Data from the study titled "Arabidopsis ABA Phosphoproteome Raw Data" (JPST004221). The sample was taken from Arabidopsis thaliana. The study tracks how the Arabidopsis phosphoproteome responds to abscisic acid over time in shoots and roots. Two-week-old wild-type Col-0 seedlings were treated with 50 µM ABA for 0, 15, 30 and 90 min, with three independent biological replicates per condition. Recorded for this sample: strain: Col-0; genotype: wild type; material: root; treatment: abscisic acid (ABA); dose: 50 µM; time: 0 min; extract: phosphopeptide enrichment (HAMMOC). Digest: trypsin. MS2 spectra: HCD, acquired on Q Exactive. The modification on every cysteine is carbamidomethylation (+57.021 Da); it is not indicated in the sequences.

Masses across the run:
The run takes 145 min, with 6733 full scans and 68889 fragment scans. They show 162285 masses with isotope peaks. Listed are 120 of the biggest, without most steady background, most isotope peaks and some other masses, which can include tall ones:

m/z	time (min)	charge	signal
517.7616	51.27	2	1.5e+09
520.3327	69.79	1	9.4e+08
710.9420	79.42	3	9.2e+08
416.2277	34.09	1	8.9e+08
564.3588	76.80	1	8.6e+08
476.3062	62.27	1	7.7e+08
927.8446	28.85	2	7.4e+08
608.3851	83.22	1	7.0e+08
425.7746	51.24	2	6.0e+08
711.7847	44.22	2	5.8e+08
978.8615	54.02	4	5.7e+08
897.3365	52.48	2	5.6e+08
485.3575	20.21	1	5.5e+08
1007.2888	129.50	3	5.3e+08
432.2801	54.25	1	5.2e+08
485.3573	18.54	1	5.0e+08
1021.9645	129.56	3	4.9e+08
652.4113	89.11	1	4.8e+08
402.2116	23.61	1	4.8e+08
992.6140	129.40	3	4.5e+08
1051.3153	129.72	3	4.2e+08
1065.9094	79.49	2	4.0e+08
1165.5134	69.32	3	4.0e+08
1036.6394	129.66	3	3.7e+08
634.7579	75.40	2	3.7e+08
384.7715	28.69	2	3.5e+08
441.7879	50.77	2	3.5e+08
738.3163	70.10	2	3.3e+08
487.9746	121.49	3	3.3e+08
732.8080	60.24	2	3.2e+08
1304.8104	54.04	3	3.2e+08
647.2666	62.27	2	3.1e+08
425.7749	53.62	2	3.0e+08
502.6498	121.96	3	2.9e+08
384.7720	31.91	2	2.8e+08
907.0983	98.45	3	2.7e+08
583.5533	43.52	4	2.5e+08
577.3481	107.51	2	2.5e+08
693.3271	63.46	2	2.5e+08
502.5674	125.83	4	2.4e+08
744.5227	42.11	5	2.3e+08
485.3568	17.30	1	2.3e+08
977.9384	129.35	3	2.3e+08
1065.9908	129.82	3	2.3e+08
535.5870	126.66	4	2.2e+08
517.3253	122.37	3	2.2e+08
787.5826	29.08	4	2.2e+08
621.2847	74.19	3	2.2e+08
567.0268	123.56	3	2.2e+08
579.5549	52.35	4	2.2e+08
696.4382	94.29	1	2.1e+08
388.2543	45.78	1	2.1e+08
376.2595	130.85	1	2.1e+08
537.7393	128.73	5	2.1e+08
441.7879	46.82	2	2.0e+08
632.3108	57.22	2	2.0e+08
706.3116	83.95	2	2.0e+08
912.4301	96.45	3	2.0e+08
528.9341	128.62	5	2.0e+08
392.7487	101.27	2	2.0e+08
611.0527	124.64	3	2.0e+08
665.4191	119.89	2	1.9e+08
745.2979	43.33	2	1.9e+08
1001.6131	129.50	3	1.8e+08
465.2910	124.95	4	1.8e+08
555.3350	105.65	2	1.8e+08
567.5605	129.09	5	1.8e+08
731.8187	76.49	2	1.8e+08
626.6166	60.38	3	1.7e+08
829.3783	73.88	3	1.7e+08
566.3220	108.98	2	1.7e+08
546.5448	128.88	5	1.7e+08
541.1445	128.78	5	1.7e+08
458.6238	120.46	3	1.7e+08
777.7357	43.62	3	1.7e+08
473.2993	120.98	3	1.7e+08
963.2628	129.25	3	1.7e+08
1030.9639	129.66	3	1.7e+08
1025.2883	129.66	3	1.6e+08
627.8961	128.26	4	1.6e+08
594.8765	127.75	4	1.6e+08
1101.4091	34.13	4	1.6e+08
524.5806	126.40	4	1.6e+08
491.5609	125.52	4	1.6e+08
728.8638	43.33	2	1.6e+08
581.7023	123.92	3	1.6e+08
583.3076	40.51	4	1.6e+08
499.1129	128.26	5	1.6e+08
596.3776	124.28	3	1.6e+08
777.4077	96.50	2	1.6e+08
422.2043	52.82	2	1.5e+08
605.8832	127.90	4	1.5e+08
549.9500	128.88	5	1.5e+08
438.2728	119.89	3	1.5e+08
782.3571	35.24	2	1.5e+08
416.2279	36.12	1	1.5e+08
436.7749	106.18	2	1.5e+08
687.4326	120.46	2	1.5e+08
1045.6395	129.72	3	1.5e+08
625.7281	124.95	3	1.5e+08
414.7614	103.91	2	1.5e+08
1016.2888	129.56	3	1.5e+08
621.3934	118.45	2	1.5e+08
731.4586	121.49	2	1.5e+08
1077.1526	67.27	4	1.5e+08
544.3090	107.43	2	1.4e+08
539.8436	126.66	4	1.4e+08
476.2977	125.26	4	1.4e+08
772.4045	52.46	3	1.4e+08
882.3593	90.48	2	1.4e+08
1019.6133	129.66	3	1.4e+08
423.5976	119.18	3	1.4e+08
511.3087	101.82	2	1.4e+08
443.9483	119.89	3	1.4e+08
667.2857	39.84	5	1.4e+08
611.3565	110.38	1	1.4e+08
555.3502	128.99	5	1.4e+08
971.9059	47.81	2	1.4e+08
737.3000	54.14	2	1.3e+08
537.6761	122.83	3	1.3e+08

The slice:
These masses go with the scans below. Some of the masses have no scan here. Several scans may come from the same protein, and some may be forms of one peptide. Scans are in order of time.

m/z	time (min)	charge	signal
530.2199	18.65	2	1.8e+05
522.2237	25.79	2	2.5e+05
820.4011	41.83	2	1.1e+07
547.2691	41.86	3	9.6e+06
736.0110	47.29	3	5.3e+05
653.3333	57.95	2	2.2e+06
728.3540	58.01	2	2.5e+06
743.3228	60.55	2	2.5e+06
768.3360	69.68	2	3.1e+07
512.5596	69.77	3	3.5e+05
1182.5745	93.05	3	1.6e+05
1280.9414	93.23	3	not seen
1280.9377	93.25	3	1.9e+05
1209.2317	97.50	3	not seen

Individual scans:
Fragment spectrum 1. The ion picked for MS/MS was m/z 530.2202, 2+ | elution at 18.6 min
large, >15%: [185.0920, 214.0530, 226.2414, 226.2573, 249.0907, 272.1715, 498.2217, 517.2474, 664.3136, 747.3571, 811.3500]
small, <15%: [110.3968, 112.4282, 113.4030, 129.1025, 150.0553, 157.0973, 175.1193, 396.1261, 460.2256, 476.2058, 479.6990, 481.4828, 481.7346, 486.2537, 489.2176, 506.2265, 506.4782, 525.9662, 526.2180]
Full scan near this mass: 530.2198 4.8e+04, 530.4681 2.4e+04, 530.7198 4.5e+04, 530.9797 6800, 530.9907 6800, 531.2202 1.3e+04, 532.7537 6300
Peptide candidates: {"TM[+15.9949]M[+15.9949]FGGNNR": "99%"}
Protein: Probable ADP-ribosylation factor GTPase-activating protein AGD9 (AGD9, Q9FIQ0) (or a close relative)
Identified fragments:
y1 175.1193
y4 460.2256
y5 517.2474
y6 664.3136
y7 811.3500
y8^2 479.6990
b2 249.0907
b3 396.1261
y7-CH4SO 747.3571
b2-CH4SO 185.0920
precursor-CH4SO^2 498.2217

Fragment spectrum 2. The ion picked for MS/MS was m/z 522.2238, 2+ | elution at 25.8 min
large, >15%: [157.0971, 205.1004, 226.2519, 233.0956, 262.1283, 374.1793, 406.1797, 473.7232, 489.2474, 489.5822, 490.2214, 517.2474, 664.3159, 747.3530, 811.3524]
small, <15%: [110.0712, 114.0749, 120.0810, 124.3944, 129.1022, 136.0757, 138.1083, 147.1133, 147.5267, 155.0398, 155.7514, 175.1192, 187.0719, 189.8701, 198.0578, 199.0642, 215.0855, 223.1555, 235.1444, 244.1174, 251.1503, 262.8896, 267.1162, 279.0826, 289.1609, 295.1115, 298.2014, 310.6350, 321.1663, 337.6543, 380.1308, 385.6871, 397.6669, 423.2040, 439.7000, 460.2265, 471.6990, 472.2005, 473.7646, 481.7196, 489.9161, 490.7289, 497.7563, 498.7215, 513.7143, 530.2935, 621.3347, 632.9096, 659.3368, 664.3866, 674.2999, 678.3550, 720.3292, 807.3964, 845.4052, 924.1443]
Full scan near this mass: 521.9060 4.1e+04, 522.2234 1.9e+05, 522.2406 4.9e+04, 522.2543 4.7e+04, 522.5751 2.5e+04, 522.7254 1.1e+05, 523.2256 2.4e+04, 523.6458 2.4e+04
Relative to scan 1, the neutral mass is about 15.99 Da lighter. Recurring here: that scan's y1, y4, y5, y6 and y7. Moved by the same mass, divided by the ion's charge: that scan's b2 to 233.0956, b3 to 380.1308, y8^2 to 471.6990.
Peptide candidates: {"TMM[+15.9949]FGGNNR": "99%"}
Protein: Probable ADP-ribosylation factor GTPase-activating protein AGD9 (AGD9, Q9FIQ0) (or a close relative)
Identified fragments:
y1 175.1192
y2 289.1609
y4 460.2265
y5 517.2474
y6 664.3159
y7 811.3524
y7^2 406.1797
y8^2 471.6990
b2 233.0956
b3 380.1308
y7-CH4SO 747.3530
y7-CH4SO^2 374.1793
y7-NH3^2 397.6669
y8-CH4SO^2 439.7000
b2-H2O 215.0855
a2 205.1004
precursor-CH4SO^2 490.2214
precursor-NH3^2 513.7143
internal-M[+15.9949]F-CO 267.1162
internal-MM[+15.9949] 279.0826
internal-M[+15.9949]F 295.1115
imm. F 120.0810
y8^2 isotope 472.2005

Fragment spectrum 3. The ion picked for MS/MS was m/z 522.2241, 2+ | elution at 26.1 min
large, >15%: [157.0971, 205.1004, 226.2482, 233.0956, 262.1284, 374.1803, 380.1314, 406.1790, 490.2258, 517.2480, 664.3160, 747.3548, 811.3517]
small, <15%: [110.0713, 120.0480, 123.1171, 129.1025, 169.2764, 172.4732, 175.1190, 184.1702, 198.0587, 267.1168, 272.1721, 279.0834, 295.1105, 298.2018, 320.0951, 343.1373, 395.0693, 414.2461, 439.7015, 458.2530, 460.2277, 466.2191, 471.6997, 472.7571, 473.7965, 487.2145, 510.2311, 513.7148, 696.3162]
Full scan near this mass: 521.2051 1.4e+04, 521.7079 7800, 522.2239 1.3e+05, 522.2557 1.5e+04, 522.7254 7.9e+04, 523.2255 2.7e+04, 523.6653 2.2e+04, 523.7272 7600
The same precursor as scan 2 and at about the same time. The peaks in common include scan 2's b3, y1, y4, y5, y6, y7, y7^2 and y8^2.
Peptide candidates: {"TMM[+15.9949]FGGNNR": "99%"}
Protein: Probable ADP-ribosylation factor GTPase-activating protein AGD9 (AGD9, Q9FIQ0) (or a close relative)
Identified fragments:
y1 175.1190
y4 460.2277
y5 517.2480
y6 664.3160
y7 811.3517
y7^2 406.1790
y8^2 471.6997
b2 233.0956
b3 380.1314
y7-CH4SO 747.3548
y7-CH4SO^2 374.1803
y8-CH4SO^2 439.7015
a2 205.1004
precursor-CH4SO^2 490.2258
precursor-NH3^2 513.7148
internal-M[+15.9949]F-CO 267.1168
internal-MM[+15.9949] 279.0834
internal-M[+15.9949]F 295.1105
internal-GGNN 343.1373

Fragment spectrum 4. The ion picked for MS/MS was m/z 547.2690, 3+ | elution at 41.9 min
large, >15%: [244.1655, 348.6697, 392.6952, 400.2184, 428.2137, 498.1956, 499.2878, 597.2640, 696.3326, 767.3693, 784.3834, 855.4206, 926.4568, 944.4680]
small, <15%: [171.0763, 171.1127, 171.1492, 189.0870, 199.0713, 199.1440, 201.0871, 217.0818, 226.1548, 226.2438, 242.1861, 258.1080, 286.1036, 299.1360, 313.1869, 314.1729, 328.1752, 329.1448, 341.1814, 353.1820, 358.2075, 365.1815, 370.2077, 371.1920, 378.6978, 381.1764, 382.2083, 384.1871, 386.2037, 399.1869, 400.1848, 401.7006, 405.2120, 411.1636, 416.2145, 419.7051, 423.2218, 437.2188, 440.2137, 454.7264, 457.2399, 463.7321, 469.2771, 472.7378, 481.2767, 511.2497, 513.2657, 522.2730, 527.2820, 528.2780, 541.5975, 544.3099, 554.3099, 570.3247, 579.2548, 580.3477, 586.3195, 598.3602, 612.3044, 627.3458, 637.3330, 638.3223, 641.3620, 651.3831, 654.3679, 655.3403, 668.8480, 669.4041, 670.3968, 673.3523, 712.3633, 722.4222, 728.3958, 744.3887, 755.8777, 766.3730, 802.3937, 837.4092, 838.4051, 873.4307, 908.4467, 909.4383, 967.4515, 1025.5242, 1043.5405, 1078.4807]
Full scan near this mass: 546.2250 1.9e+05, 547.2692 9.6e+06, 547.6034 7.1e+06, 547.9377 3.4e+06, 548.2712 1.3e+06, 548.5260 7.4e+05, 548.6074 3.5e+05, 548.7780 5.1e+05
Peptide candidates: {"ESSLKQEAAVVSS[+79.9663]PK": "99%"}
Protein: Probable ADP-ribosylation factor GTPase-activating protein AGD9 (AGD9, Q9FIQ0)
Identified fragments:
y2 244.1655
y3 411.1636
y4 498.1956
y5 597.2640
y5^2 299.1360
y6 696.3326
y6^2 348.6697
y7 767.3693
y7^2 384.1871
y8 838.4051
y8^2 419.7051
y9 967.4515
y11^2 612.3044
y12^2 668.8480
y13^2 712.3633
y14^2 755.8777
b2 217.0818
b6 673.3523
b7 802.3937
b7^2 401.7006
b8 873.4307
b8^2 437.2188
b9 944.4680
b9^2 472.7378
b10 1043.5405
b10^2 522.2730
y2-H2O 226.1548
y3-H3PO4 313.1869
y4-H3PO4 400.2184
y5-H3PO4 499.2878
y5-H2O 579.2548
y6-H3PO4 598.3602
y10-NH3 1078.4807
b2-H2O 199.0713
b3-H2O 286.1036
b4-H2O 399.1869
b5-H2O 527.2820
b6-H2O 655.3403
b6-H2O^2 328.1752
b7-H2O 784.3834
b7-H2O^2 392.6952
b8-H2O 855.4206
b8-H2O^2 428.2137
b9-H2O 926.4568
b9-H2O^2 463.7321
b10-H2O 1025.5242
b10-H2O^2 513.2657
a2 189.0870
precursor-NH3^3 541.5975
internal-AV 171.1127
internal-VV-CO 171.1492
internal-VV 199.1440
internal-EA 201.0871
internal-LK 242.1861
internal-QE 258.1080
internal-QEA 329.1448
internal-EAAV 371.1920
internal-KQE 386.2037
internal-QEAA 400.1848
internal-KQEA 457.2399

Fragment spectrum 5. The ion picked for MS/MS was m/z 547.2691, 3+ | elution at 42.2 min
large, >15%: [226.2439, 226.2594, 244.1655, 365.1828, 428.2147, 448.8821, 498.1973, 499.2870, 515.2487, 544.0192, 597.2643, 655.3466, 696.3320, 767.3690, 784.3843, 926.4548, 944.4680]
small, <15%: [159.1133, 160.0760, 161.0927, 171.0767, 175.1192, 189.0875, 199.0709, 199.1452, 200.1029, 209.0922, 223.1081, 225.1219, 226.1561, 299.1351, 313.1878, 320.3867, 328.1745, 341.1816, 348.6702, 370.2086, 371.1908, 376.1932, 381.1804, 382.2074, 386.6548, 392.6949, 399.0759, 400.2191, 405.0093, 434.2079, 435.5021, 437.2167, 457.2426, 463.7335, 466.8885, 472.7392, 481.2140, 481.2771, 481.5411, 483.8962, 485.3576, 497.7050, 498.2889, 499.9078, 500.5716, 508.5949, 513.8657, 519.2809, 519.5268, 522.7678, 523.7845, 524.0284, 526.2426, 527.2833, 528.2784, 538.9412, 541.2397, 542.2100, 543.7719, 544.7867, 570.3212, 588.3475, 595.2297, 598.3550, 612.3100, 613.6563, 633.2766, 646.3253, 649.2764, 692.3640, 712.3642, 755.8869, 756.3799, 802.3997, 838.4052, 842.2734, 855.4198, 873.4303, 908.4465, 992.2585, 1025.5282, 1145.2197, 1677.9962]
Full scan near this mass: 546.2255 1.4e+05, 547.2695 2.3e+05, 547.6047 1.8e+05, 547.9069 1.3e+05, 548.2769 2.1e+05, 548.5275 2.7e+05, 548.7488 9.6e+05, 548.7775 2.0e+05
The same precursor as scan 4 and at about the same time. The peaks in common include scan 4's y5^2, y6, y6^2, y7, y8, y11^2, y13^2 and y14^2.
Peptide candidates: {"ESSLKQEAAVVSS[+79.9663]PK": "95%"}
Protein: Probable ADP-ribosylation factor GTPase-activating protein AGD9 (AGD9, Q9FIQ0)
Identified fragments:
y2 244.1655
y4 498.1973
y5 597.2643
y5^2 299.1351
y6 696.3320
y6^2 348.6702
y7 767.3690
y8 838.4052
y11^2 612.3100
y13^2 712.3642
y14^2 755.8869
b7 802.3997
b8 873.4303
b8^2 437.2167
b9 944.4680
b9^2 472.7392
y2-H2O 226.1561
y3-H3PO4 313.1878
y4-H3PO4 400.2191
y5-H3PO4 499.2870
y6-H3PO4 598.3550
b2-H2O 199.0709
b5-H2O 527.2833
b6-H2O 655.3466
b6-H2O^2 328.1745
b7-H2O 784.3843
b7-H2O^2 392.6949
b8-H2O 855.4198
b8-H2O^2 428.2147
b9-H2O 926.4548
b9-H2O^2 463.7335
b10-H2O 1025.5282
a2 189.0875
internal-VV 199.1452
internal-EAAV 371.1908
internal-KQEA 457.2426

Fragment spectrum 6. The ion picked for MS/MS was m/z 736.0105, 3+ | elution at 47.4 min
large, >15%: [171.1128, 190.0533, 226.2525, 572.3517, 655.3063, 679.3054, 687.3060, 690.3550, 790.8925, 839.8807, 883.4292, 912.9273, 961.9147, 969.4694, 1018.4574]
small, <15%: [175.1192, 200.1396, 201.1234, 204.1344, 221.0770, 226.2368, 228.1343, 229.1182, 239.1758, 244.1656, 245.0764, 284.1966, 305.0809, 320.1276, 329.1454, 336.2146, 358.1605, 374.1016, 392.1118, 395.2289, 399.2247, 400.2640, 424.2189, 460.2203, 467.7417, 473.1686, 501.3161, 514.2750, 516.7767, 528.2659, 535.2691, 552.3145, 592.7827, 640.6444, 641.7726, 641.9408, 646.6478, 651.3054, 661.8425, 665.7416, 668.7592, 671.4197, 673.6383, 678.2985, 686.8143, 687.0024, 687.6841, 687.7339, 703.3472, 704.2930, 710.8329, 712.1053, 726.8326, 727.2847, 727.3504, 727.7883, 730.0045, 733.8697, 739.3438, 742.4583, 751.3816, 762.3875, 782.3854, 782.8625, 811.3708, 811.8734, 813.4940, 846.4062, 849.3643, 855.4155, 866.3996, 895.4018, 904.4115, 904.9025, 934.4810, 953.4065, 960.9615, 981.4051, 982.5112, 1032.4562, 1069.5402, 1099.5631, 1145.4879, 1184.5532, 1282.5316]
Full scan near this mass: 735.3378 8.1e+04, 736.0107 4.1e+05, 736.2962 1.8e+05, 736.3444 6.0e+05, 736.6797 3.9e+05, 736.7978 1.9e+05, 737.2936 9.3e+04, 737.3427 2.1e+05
Peptide candidates: {"AVLDEGGSGPGS[+79.9663]NGDAAVATRPK": "99%"}
Protein: Protein SUPPRESSOR OF K(+) TRANSPORT GROWTH DEFECT 1 (SKD1, Q9ZNT0)
Identified fragments:
y2 244.1656
y3 400.2640
y4 501.3161
y5 572.3517
y6 671.4197
y6^2 336.2146
y7 742.4583
y8 813.4940
y14^2 710.8329
y15^2 739.3438
y16^2 782.8625
y17^2 811.3708
y18^2 839.8807
y20^2 961.9147
y21^2 1018.4574
y21^3 679.3054
b2 171.1128
b3 284.1966
b4 399.2247
b5 528.2659
y14-H3PO4^2 661.8425
y15-H3PO4^2 690.3550
y16-H3PO4^2 733.8697
y17-H3PO4^2 762.3875
y18-H3PO4^2 790.8925
y19-H3PO4^2 855.4155
y19-H2O^2 895.4018
y20-H3PO4^2 912.9273
y20-NH3^2 953.4065
y21-H3PO4^2 969.4694
precursor-H3PO4^3 703.3472
precursor-H2O^3 730.0045
internal-LD-CO 201.1234
internal-LD 229.1182
internal-DE 245.0764
internal-LDE 358.1605

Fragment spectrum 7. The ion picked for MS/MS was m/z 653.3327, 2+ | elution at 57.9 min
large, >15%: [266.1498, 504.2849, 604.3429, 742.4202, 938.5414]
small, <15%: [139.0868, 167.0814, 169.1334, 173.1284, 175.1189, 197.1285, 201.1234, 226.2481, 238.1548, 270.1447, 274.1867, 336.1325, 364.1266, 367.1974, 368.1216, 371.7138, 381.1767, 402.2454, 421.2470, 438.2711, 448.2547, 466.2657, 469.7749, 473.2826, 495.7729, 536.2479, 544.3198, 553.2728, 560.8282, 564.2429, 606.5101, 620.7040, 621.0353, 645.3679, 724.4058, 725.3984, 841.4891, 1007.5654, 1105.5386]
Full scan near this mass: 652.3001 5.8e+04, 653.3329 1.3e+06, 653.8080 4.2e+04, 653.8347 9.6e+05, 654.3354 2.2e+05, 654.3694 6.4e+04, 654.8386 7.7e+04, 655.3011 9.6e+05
Peptide candidates: {"SIS[+79.9663]PVPTAAQVR": "99%"}
Protein: Trans-Golgi network-localized SYP41-interacting protein 1 (TNO1, F4I9A2)
Identified fragments:
y1 175.1189
y2 274.1867
y3 402.2454
y4 473.2826
y5 544.3198
y6 645.3679
y7 742.4202
y7^2 371.7138
y8 841.4891
y8^2 421.2470
y9 938.5414
y9^2 469.7749
y10 1105.5386
y10^2 553.2728
b2 201.1234
b3 368.1216
b5 564.2429
y7-H2O 724.4058
y7-NH3 725.3984
y10-H3PO4 1007.5654
y10-H3PO4^2 504.2849
y11-H3PO4^2 560.8282
b3-H3PO4 270.1447
b4-H3PO4 367.1974
b5-H3PO4 466.2657
a2 173.1284
a5 536.2479
precursor-H3PO4^2 604.3429
internal-PV-CO 169.1334
internal-PV 197.1285
internal-S[+79.9663]PV 364.1266

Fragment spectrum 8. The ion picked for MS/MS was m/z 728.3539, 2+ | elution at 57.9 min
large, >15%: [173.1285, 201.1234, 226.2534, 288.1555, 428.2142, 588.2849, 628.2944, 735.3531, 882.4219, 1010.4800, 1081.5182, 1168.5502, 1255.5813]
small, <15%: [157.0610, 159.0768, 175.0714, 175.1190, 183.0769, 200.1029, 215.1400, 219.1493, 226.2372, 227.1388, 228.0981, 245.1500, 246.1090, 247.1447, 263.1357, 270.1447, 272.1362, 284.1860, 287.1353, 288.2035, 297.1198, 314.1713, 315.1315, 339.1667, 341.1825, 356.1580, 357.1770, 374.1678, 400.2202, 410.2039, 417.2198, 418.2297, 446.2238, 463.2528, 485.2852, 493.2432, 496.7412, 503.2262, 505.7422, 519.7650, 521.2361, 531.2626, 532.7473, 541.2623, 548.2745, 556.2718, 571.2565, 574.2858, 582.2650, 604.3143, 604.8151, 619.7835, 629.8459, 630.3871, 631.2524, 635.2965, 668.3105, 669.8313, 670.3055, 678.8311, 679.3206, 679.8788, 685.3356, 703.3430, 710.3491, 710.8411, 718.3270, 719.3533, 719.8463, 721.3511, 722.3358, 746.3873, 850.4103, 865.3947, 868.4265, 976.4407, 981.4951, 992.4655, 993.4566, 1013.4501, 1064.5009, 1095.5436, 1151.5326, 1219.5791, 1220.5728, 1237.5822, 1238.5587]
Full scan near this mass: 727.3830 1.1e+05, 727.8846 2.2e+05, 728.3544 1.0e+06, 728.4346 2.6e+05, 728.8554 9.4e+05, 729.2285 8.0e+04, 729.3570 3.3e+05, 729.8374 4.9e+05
Peptide candidates: {"SISSAQFFGNQNR": "99%"}
Protein: Probable ADP-ribosylation factor GTPase-activating protein AGD9 (AGD9, Q9FIQ0)
Identified fragments:
y1 175.1190
y3 417.2198
y4 531.2626
y5 588.2849
y6 735.3531
y7 882.4219
y8 1010.4800
y8^2 505.7422
y9 1081.5182
y9^2 541.2623
y10 1168.5502
y11 1255.5813
y11^2 628.2944
b2 201.1234
b3 288.1555
b5 446.2238
b6 574.2858
b7 721.3511
b8 868.4265
y2-NH3 272.1362
y5-NH3 571.2565
y6-NH3 718.3270
y7-NH3 865.3947
y8-NH3 993.4566
y9-NH3^2 532.7473
y10-NH3 1151.5326
y11-H2O 1237.5822
y11-NH3 1238.5587
y11-NH3^2 619.7835
b3-H2O 270.1447
b4-H2O 357.1770
b5-H2O 428.2142
b6-H2O 556.2718
b7-H2O 703.3430
b8-H2O 850.4103
a2 173.1285
a5 418.2297
precursor-H2O^2 719.3533
precursor-NH3^2 719.8463
internal-SS-H2O 157.0610
internal-SA 159.0768
internal-SS 175.0714
internal-AQ 200.1029
internal-SSA-H2O 228.0981
internal-SSA 246.1090
internal-SAQ 287.1353
internal-SSAQ 374.1678

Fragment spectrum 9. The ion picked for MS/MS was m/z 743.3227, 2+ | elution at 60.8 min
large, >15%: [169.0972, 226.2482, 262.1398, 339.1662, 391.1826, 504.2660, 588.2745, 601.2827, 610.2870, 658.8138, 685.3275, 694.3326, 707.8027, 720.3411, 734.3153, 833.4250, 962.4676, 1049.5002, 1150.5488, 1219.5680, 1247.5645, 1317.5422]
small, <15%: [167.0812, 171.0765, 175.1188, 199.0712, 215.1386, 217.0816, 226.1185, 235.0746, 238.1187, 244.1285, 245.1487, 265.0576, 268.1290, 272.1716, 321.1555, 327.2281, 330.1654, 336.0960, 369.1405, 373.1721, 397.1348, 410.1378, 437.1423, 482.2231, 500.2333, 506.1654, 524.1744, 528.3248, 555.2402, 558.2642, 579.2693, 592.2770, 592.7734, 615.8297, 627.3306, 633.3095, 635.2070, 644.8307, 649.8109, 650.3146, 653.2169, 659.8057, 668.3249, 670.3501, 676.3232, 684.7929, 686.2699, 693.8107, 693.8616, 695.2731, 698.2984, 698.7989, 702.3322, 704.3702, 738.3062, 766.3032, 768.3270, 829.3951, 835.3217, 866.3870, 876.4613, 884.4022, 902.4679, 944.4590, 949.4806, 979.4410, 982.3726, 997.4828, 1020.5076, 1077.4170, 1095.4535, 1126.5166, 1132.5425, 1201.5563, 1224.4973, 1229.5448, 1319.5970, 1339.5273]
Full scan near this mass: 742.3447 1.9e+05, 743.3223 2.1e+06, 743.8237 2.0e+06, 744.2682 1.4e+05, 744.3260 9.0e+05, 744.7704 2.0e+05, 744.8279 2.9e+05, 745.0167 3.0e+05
Peptide candidates: {"APS[+79.9663]TSEISEIEDK": "99%"}
Protein: Trans-Golgi network-localized SYP41-interacting protein 1 (TNO1, F4I9A2)
Identified fragments:
y2 262.1398
y3 391.1826
y4 504.2660
y5 633.3095
y6 720.3411
y7 833.4250
y8 962.4676
y9 1049.5002
y10 1150.5488
y11 1317.5422
y12^2 707.8027
b2 169.0972
b3 336.0960
b4 437.1423
b5 524.1744
b6 653.2169
b7 766.3032
b9 982.3726
b10 1095.4535
b11 1224.4973
b12 1339.5273
y2-H2O 244.1285
y3-H2O 373.1721
y6-H2O 702.3322
y8-H2O 944.4590
y10-H2O 1132.5425
y11-H3PO4 1219.5680
y11-H3PO4^2 610.2870
y12-H3PO4^2 658.8138
y12-H2O^2 698.7989
b3-H3PO4 238.1187
b4-H3PO4 339.1662
b5-H2O 506.1654
b6-H3PO4 555.2402
b6-H2O 635.2070
b7-H3PO4 668.3249
b8-H2O 835.3217
b9-H3PO4 884.4022
b10-H3PO4 997.4828
b11-H3PO4 1126.5166
a7 738.3062
precursor-H3PO4^2 694.3326
precursor-H2O^2 734.3153
internal-SE-H2O 199.0712
internal-SE 217.0816
internal-PS[+79.9663] 265.0576
internal-SEI 330.1654

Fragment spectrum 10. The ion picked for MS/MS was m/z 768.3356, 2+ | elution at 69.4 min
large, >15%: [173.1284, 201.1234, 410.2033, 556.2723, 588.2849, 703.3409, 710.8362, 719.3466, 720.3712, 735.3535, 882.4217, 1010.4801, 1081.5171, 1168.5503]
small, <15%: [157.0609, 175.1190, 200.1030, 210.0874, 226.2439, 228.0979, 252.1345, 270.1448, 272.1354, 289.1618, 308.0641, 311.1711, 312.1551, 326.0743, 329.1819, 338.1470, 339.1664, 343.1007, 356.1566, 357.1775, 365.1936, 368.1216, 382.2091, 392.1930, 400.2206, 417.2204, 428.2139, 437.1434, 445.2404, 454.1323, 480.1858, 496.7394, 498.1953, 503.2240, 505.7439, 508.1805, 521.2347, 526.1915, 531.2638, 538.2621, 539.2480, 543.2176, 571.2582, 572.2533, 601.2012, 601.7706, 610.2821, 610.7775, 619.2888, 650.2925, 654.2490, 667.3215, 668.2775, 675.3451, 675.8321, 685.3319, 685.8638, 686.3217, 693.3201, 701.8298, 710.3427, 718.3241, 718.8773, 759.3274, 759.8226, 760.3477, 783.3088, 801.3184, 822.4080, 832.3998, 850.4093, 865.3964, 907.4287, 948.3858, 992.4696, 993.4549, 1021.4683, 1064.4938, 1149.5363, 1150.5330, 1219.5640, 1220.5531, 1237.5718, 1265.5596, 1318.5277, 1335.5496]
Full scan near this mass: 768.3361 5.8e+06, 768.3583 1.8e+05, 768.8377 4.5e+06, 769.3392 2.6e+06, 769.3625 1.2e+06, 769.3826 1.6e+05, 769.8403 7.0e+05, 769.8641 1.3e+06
Against scan 8, the neutral mass is about 79.96 Da heavier. Recurring here: scan 8's y4, y5, y6, y7, y8, y8^2, y9 and y10. Moved by the same mass: scan 8's b3 to 368.1216, b5 to 526.1915, b6 to 654.2490, b7 to 801.3184, b8 to 948.3858.
Peptide candidates: {"SIS[+79.9663]SAQFFGNQNR": "99%"}
Protein: Probable ADP-ribosylation factor GTPase-activating protein AGD9 (AGD9, Q9FIQ0)
Identified fragments:
y1 175.1190
y2 289.1618
y3 417.2204
y4 531.2638
y5 588.2849
y6 735.3535
y7 882.4217
y8 1010.4801
y8^2 505.7439
y9 1081.5171
y10 1168.5503
y11 1335.5496
y11^2 668.2775
b2 201.1234
b3 368.1216
b5 526.1915
b6 654.2490
b7 801.3184
b8 948.3858
y2-NH3 272.1354
y5-NH3 571.2582
y6-NH3 718.3241
y7-NH3 865.3964
y8-NH3 993.4549
y9-NH3 1064.4938
y10-H2O 1150.5330
y11-H3PO4 1237.5718
y11-NH3 1318.5277
y11-H3PO4^2 619.2888
y12-H3PO4^2 675.8321
b3-H3PO4 270.1448
b4-H3PO4 357.1775
b4-H2O 437.1434
b5-H3PO4 428.2139
b5-H2O 508.1805
b6-H3PO4 556.2723
b7-H3PO4 703.3409
b7-H2O 783.3088
b8-H3PO4 850.4093
b9-H3PO4 907.4287
b10-H3PO4 1021.4683
b11-H3PO4 1149.5363
a2 173.1284
a5 498.1953
precursor-H3PO4^2 719.3466
precursor-H2O^2 759.3274
precursor-NH3^2 759.8226
internal-AQ 200.1030
internal-S[+79.9663]SA-H2O 308.0641
internal-S[+79.9663]SA 326.0743
internal-S[+79.9663]SAQ 454.1323

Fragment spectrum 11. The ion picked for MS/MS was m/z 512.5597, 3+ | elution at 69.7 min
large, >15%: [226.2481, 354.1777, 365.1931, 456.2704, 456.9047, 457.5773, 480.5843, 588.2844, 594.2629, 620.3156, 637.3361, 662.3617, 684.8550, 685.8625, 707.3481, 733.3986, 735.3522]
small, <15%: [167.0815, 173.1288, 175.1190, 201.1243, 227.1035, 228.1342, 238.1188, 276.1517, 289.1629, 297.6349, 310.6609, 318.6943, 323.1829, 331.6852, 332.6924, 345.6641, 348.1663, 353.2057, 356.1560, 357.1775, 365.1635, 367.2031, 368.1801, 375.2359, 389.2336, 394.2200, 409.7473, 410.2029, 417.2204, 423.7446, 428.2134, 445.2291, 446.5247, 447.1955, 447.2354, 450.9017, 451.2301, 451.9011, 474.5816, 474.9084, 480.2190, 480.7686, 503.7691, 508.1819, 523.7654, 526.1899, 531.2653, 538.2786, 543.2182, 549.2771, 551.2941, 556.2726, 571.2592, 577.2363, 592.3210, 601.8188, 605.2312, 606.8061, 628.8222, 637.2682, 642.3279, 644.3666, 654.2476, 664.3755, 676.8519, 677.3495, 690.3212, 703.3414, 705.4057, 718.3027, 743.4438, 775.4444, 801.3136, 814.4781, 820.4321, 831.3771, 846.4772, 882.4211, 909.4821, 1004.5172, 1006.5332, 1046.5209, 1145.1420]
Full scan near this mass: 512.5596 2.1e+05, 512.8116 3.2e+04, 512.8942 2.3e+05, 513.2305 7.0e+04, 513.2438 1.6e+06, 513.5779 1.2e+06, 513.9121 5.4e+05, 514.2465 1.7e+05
Peptide candidates: {"SIS[+79.9663]SAQFFGNQNR": "45%", "SISS[+79.9663]AQFFGNQNR": "30%", "S[+79.9663]ISSAQFFGNQNR": "15%"}
Protein: Probable ADP-ribosylation factor GTPase-activating protein AGD9 (AGD9, Q9FIQ0)
Identified fragments (first sequence):
y1 175.1190
y2 289.1629
y3 417.2204
y4 531.2653
y5 588.2844
y6 735.3522
y6^2 368.1801
y7 882.4211
b2 201.1243
b5 526.1899
b6 654.2476
b7 801.3136
y5-NH3 571.2592
b4-H3PO4 357.1775
b5-H3PO4 428.2134
b5-H2O 508.1819
b6-H3PO4 556.2726
b7-H3PO4 703.3414
a2 173.1288

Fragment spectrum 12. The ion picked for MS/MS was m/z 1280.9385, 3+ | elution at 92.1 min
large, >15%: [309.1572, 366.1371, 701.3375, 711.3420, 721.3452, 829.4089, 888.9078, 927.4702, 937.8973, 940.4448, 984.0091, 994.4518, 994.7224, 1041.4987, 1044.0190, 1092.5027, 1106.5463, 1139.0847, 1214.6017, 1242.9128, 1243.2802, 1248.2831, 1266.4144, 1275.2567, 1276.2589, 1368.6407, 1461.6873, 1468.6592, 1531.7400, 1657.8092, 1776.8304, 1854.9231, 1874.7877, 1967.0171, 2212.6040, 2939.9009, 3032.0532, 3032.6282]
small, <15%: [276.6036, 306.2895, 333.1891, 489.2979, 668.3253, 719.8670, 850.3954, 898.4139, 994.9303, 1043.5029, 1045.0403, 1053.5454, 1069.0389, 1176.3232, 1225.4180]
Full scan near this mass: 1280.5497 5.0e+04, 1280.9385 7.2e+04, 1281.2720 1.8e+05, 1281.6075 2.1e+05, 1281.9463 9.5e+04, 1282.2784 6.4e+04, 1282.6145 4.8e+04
Peptide candidates: {"SKDNLYEQKPEEPVPVIPAAS[+79.9663]PTNDTSAAGSSFASR": "90%"}
Protein: Probable ADP-ribosylation factor GTPase-activating protein AGD9 (AGD9, Q9FIQ0)
Identified fragments:
y3 333.1891
y7 711.3420
y10 940.4448
y11 1041.4987
y15 1468.6592
y19 1874.7877
y19^2 937.8973
y20^2 994.4518
y22^2 1092.5027
b6 721.3452
b7 850.3954
b9 1106.5463
b12 1461.6873
b14 1657.8092
b14^2 829.4089
b16^2 927.4702
b17 1967.0171
b17^2 984.0091
y19-H3PO4 1776.8304
y19-H3PO4^2 888.9078
y22-H3PO4^2 1043.5029
precursor-H3PO4^3 1248.2831
precursor-NH3^3 1275.2567

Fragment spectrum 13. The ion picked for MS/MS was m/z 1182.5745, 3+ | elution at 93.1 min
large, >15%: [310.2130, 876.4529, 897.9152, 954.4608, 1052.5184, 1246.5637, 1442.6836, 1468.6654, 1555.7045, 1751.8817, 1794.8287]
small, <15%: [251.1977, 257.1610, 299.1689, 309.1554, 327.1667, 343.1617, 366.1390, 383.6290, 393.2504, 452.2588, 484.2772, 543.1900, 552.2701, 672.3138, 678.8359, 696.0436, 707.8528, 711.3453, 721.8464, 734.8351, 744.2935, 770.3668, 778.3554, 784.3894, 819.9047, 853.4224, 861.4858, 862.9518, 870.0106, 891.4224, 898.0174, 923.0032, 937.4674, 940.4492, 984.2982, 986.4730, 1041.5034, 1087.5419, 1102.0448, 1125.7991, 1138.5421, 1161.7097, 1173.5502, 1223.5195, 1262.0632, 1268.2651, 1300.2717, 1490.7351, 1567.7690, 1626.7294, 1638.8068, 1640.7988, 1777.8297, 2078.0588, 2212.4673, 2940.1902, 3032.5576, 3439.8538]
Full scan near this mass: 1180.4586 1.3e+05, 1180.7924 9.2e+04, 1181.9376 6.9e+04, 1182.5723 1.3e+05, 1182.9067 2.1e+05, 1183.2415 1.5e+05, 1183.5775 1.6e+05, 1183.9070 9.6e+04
Compared with scan 12, the neutral mass is about 295.09 Da lighter. The peaks in common include that scan's y7, y10, y11 and y15.
Peptide candidates: {"DNLYEQKPEEPVPVIPAASPTNDTSAAGSSFASR": "90%"}
Protein: Probable ADP-ribosylation factor GTPase-activating protein AGD9 (AGD9, Q9FIQ0)
Identified fragments:
y7 711.3453
y9 853.4224
y10 940.4492
y11 1041.5034
y15 1468.6654
y15^2 734.8351
y16 1555.7045
y16^2 778.3554
y17 1626.7294
y19 1794.8287
y19^2 897.9152
y20^2 954.4608
y22^2 1052.5184
y23^2 1102.0448
b3 343.1617
b7 891.4224
b10 1246.5637
b11^2 672.3138
b12 1442.6836
b12^2 721.8464
b13^2 770.3668
b14 1638.8068
b14^2 819.9047
b15 1751.8817
b15^2 876.4529
b19 2078.0588
y19-NH3 1777.8297
internal-QK 257.1610
internal-PVI 310.2130
internal-PAAS 327.1667
internal-PVPV 393.2504
internal-PEEPV 552.2701

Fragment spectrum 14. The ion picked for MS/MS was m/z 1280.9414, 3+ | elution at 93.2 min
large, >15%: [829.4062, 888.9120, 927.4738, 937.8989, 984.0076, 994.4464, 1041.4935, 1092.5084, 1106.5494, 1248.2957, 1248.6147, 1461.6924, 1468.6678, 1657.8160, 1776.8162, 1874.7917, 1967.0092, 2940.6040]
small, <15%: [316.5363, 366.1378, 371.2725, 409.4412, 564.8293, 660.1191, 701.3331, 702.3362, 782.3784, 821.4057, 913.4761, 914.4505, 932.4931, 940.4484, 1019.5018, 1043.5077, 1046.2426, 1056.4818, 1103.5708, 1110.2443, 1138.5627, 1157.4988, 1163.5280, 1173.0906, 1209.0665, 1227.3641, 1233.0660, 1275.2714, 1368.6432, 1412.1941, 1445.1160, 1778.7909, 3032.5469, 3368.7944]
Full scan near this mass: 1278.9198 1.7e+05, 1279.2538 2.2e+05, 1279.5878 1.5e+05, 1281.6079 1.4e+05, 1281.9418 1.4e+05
Same precursor as scan 12. Shared peaks include scan 12's b17^2, y10, y11, y15, y19, y19^2, y20^2 and y22^2.
Peptide candidates: {"SKDNLYEQKPEEPVPVIPAAS[+79.9663]PTNDTSAAGSSFASR": "90%"}
Protein: Probable ADP-ribosylation factor GTPase-activating protein AGD9 (AGD9, Q9FIQ0)
Identified fragments:
y8 782.3784
y10 940.4484
y11 1041.4935
y15 1468.6678
y19 1874.7917
y19^2 937.8989
y20^2 994.4464
y22^2 1092.5084
b9 1106.5494
b12 1461.6924
b14 1657.8160
b14^2 829.4062
b16^2 927.4738
b17 1967.0092
b17^2 984.0076
b20^2 1103.5708
y19-H3PO4 1776.8162
y19-H3PO4^2 888.9120
y22-H3PO4^2 1043.5077
precursor-NH3^3 1275.2714

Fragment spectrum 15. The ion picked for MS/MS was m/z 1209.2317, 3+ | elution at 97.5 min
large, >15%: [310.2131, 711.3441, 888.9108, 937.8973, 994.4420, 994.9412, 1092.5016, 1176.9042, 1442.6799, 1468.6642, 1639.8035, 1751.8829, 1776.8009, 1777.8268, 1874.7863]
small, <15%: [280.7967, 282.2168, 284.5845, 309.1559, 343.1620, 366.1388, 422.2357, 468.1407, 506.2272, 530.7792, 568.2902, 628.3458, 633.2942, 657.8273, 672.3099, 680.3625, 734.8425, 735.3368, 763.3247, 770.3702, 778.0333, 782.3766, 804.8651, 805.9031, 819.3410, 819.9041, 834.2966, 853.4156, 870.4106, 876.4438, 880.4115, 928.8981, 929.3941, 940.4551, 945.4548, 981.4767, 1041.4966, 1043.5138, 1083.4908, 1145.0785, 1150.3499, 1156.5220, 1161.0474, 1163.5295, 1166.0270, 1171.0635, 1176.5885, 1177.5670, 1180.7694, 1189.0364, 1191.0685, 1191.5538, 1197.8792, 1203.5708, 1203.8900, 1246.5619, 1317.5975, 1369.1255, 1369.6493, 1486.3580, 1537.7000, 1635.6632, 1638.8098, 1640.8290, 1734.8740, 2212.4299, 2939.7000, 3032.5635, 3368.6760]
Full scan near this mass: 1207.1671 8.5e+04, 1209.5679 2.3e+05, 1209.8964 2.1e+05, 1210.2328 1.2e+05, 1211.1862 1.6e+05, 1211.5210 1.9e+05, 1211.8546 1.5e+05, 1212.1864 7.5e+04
Against scan 13, this peptide measures about 79.97 Da heavier. Recurring here: that scan's b15, b15^2, y7, y9, y10, y11, y15 and y15^2. Shifted by that mass, divided by the ion's charge: scan 13's y16 to 1635.6632, y19 to 1874.7863, y19^2 to 937.8973, y20^2 to 994.4420, y22^2 to 1092.5016.
Peptide candidates: {"DNLYEQKPEEPVPVIPAAS[+79.9663]PTNDTSAAGSSFASR": "99%"}
Protein: Probable ADP-ribosylation factor GTPase-activating protein AGD9 (AGD9, Q9FIQ0)
Identified fragments:
y7 711.3441
y8 782.3766
y9 853.4156
y10 940.4551
y11 1041.4966
y12 1156.5220
y15 1468.6642
y15^2 734.8425
y16 1635.6632
y19 1874.7863
y19^2 937.8973
y20^2 994.4420
y22^2 1092.5016
b3 343.1620
b4 506.2272
b6 763.3247
b10 1246.5619
b11^2 672.3099
b12 1442.6799
b13^2 770.3702
b14 1638.8098
b14^2 819.9041
b15 1751.8829
b15^2 876.4438
y16-H3PO4 1537.7000
y17-H3PO4^2 804.8651
y19-H3PO4 1776.8009
y19-H3PO4^2 888.9108
y19-H2O^2 928.8981
y19-NH3^2 929.3941
y20-H3PO4^2 945.4548
y22-H3PO4^2 1043.5138
y22-H2O^2 1083.4908
b15-NH3 1734.8740
internal-PVI 310.2131
y20^2 isotope 994.9412
b14 isotope 1639.8035

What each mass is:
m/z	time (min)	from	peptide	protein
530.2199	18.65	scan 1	TM[+15.9949]M[+15.9949]FGGNNR	AGD9 (or a close relative)
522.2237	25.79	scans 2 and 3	TMM[+15.9949]FGGNNR	AGD9 (or a close relative)
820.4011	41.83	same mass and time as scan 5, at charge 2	ESSLKQEAAVVSS[+79.9663]PK	AGD9
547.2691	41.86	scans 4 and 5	ESSLKQEAAVVSS[+79.9663]PK	AGD9
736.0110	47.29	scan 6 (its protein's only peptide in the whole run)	AVLDEGGSGPGS[+79.9663]NGDAAVATRPK	SKD1 (rests on one peptide)
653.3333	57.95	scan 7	SIS[+79.9663]PVPTAAQVR	TNO1
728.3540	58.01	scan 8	SISSAQFFGNQNR	AGD9
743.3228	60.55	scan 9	APS[+79.9663]TSEISEIEDK	TNO1
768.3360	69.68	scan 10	SIS[+79.9663]SAQFFGNQNR	AGD9
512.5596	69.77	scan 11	SIS[+79.9663]SAQFFGNQNR (site uncertain)	AGD9
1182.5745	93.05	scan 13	DNLYEQKPEEPVPVIPAASPTNDTSAAGSSFASR	AGD9
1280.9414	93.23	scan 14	SKDNLYEQKPEEPVPVIPAAS[+79.9663]PTNDTSAAGSSFASR	AGD9
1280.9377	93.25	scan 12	SKDNLYEQKPEEPVPVIPAAS[+79.9663]PTNDTSAAGSSFASR	AGD9
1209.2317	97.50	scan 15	DNLYEQKPEEPVPVIPAAS[+79.9663]PTNDTSAAGSSFASR	AGD9

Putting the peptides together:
- Scans 1, 2, 3, 4, 5, 8, 10, 11, 12, 13, 14 and 15: 5 peptides of Probable ADP-ribosylation factor GTPase-activating protein AGD9 (AGD9, Q9FIQ0). These scans cover residues 77-85, 157-171, 205-240 and 307-319 of its 402 residues. 1 of the peptides could also come from a close relative.
- Scans 7 and 9: 2 peptides of Trans-Golgi network-localized SYP41-interacting protein 1 (TNO1, F4I9A2). These scans cover residues 1645-1657 and 1664-1675 of its 1767 residues.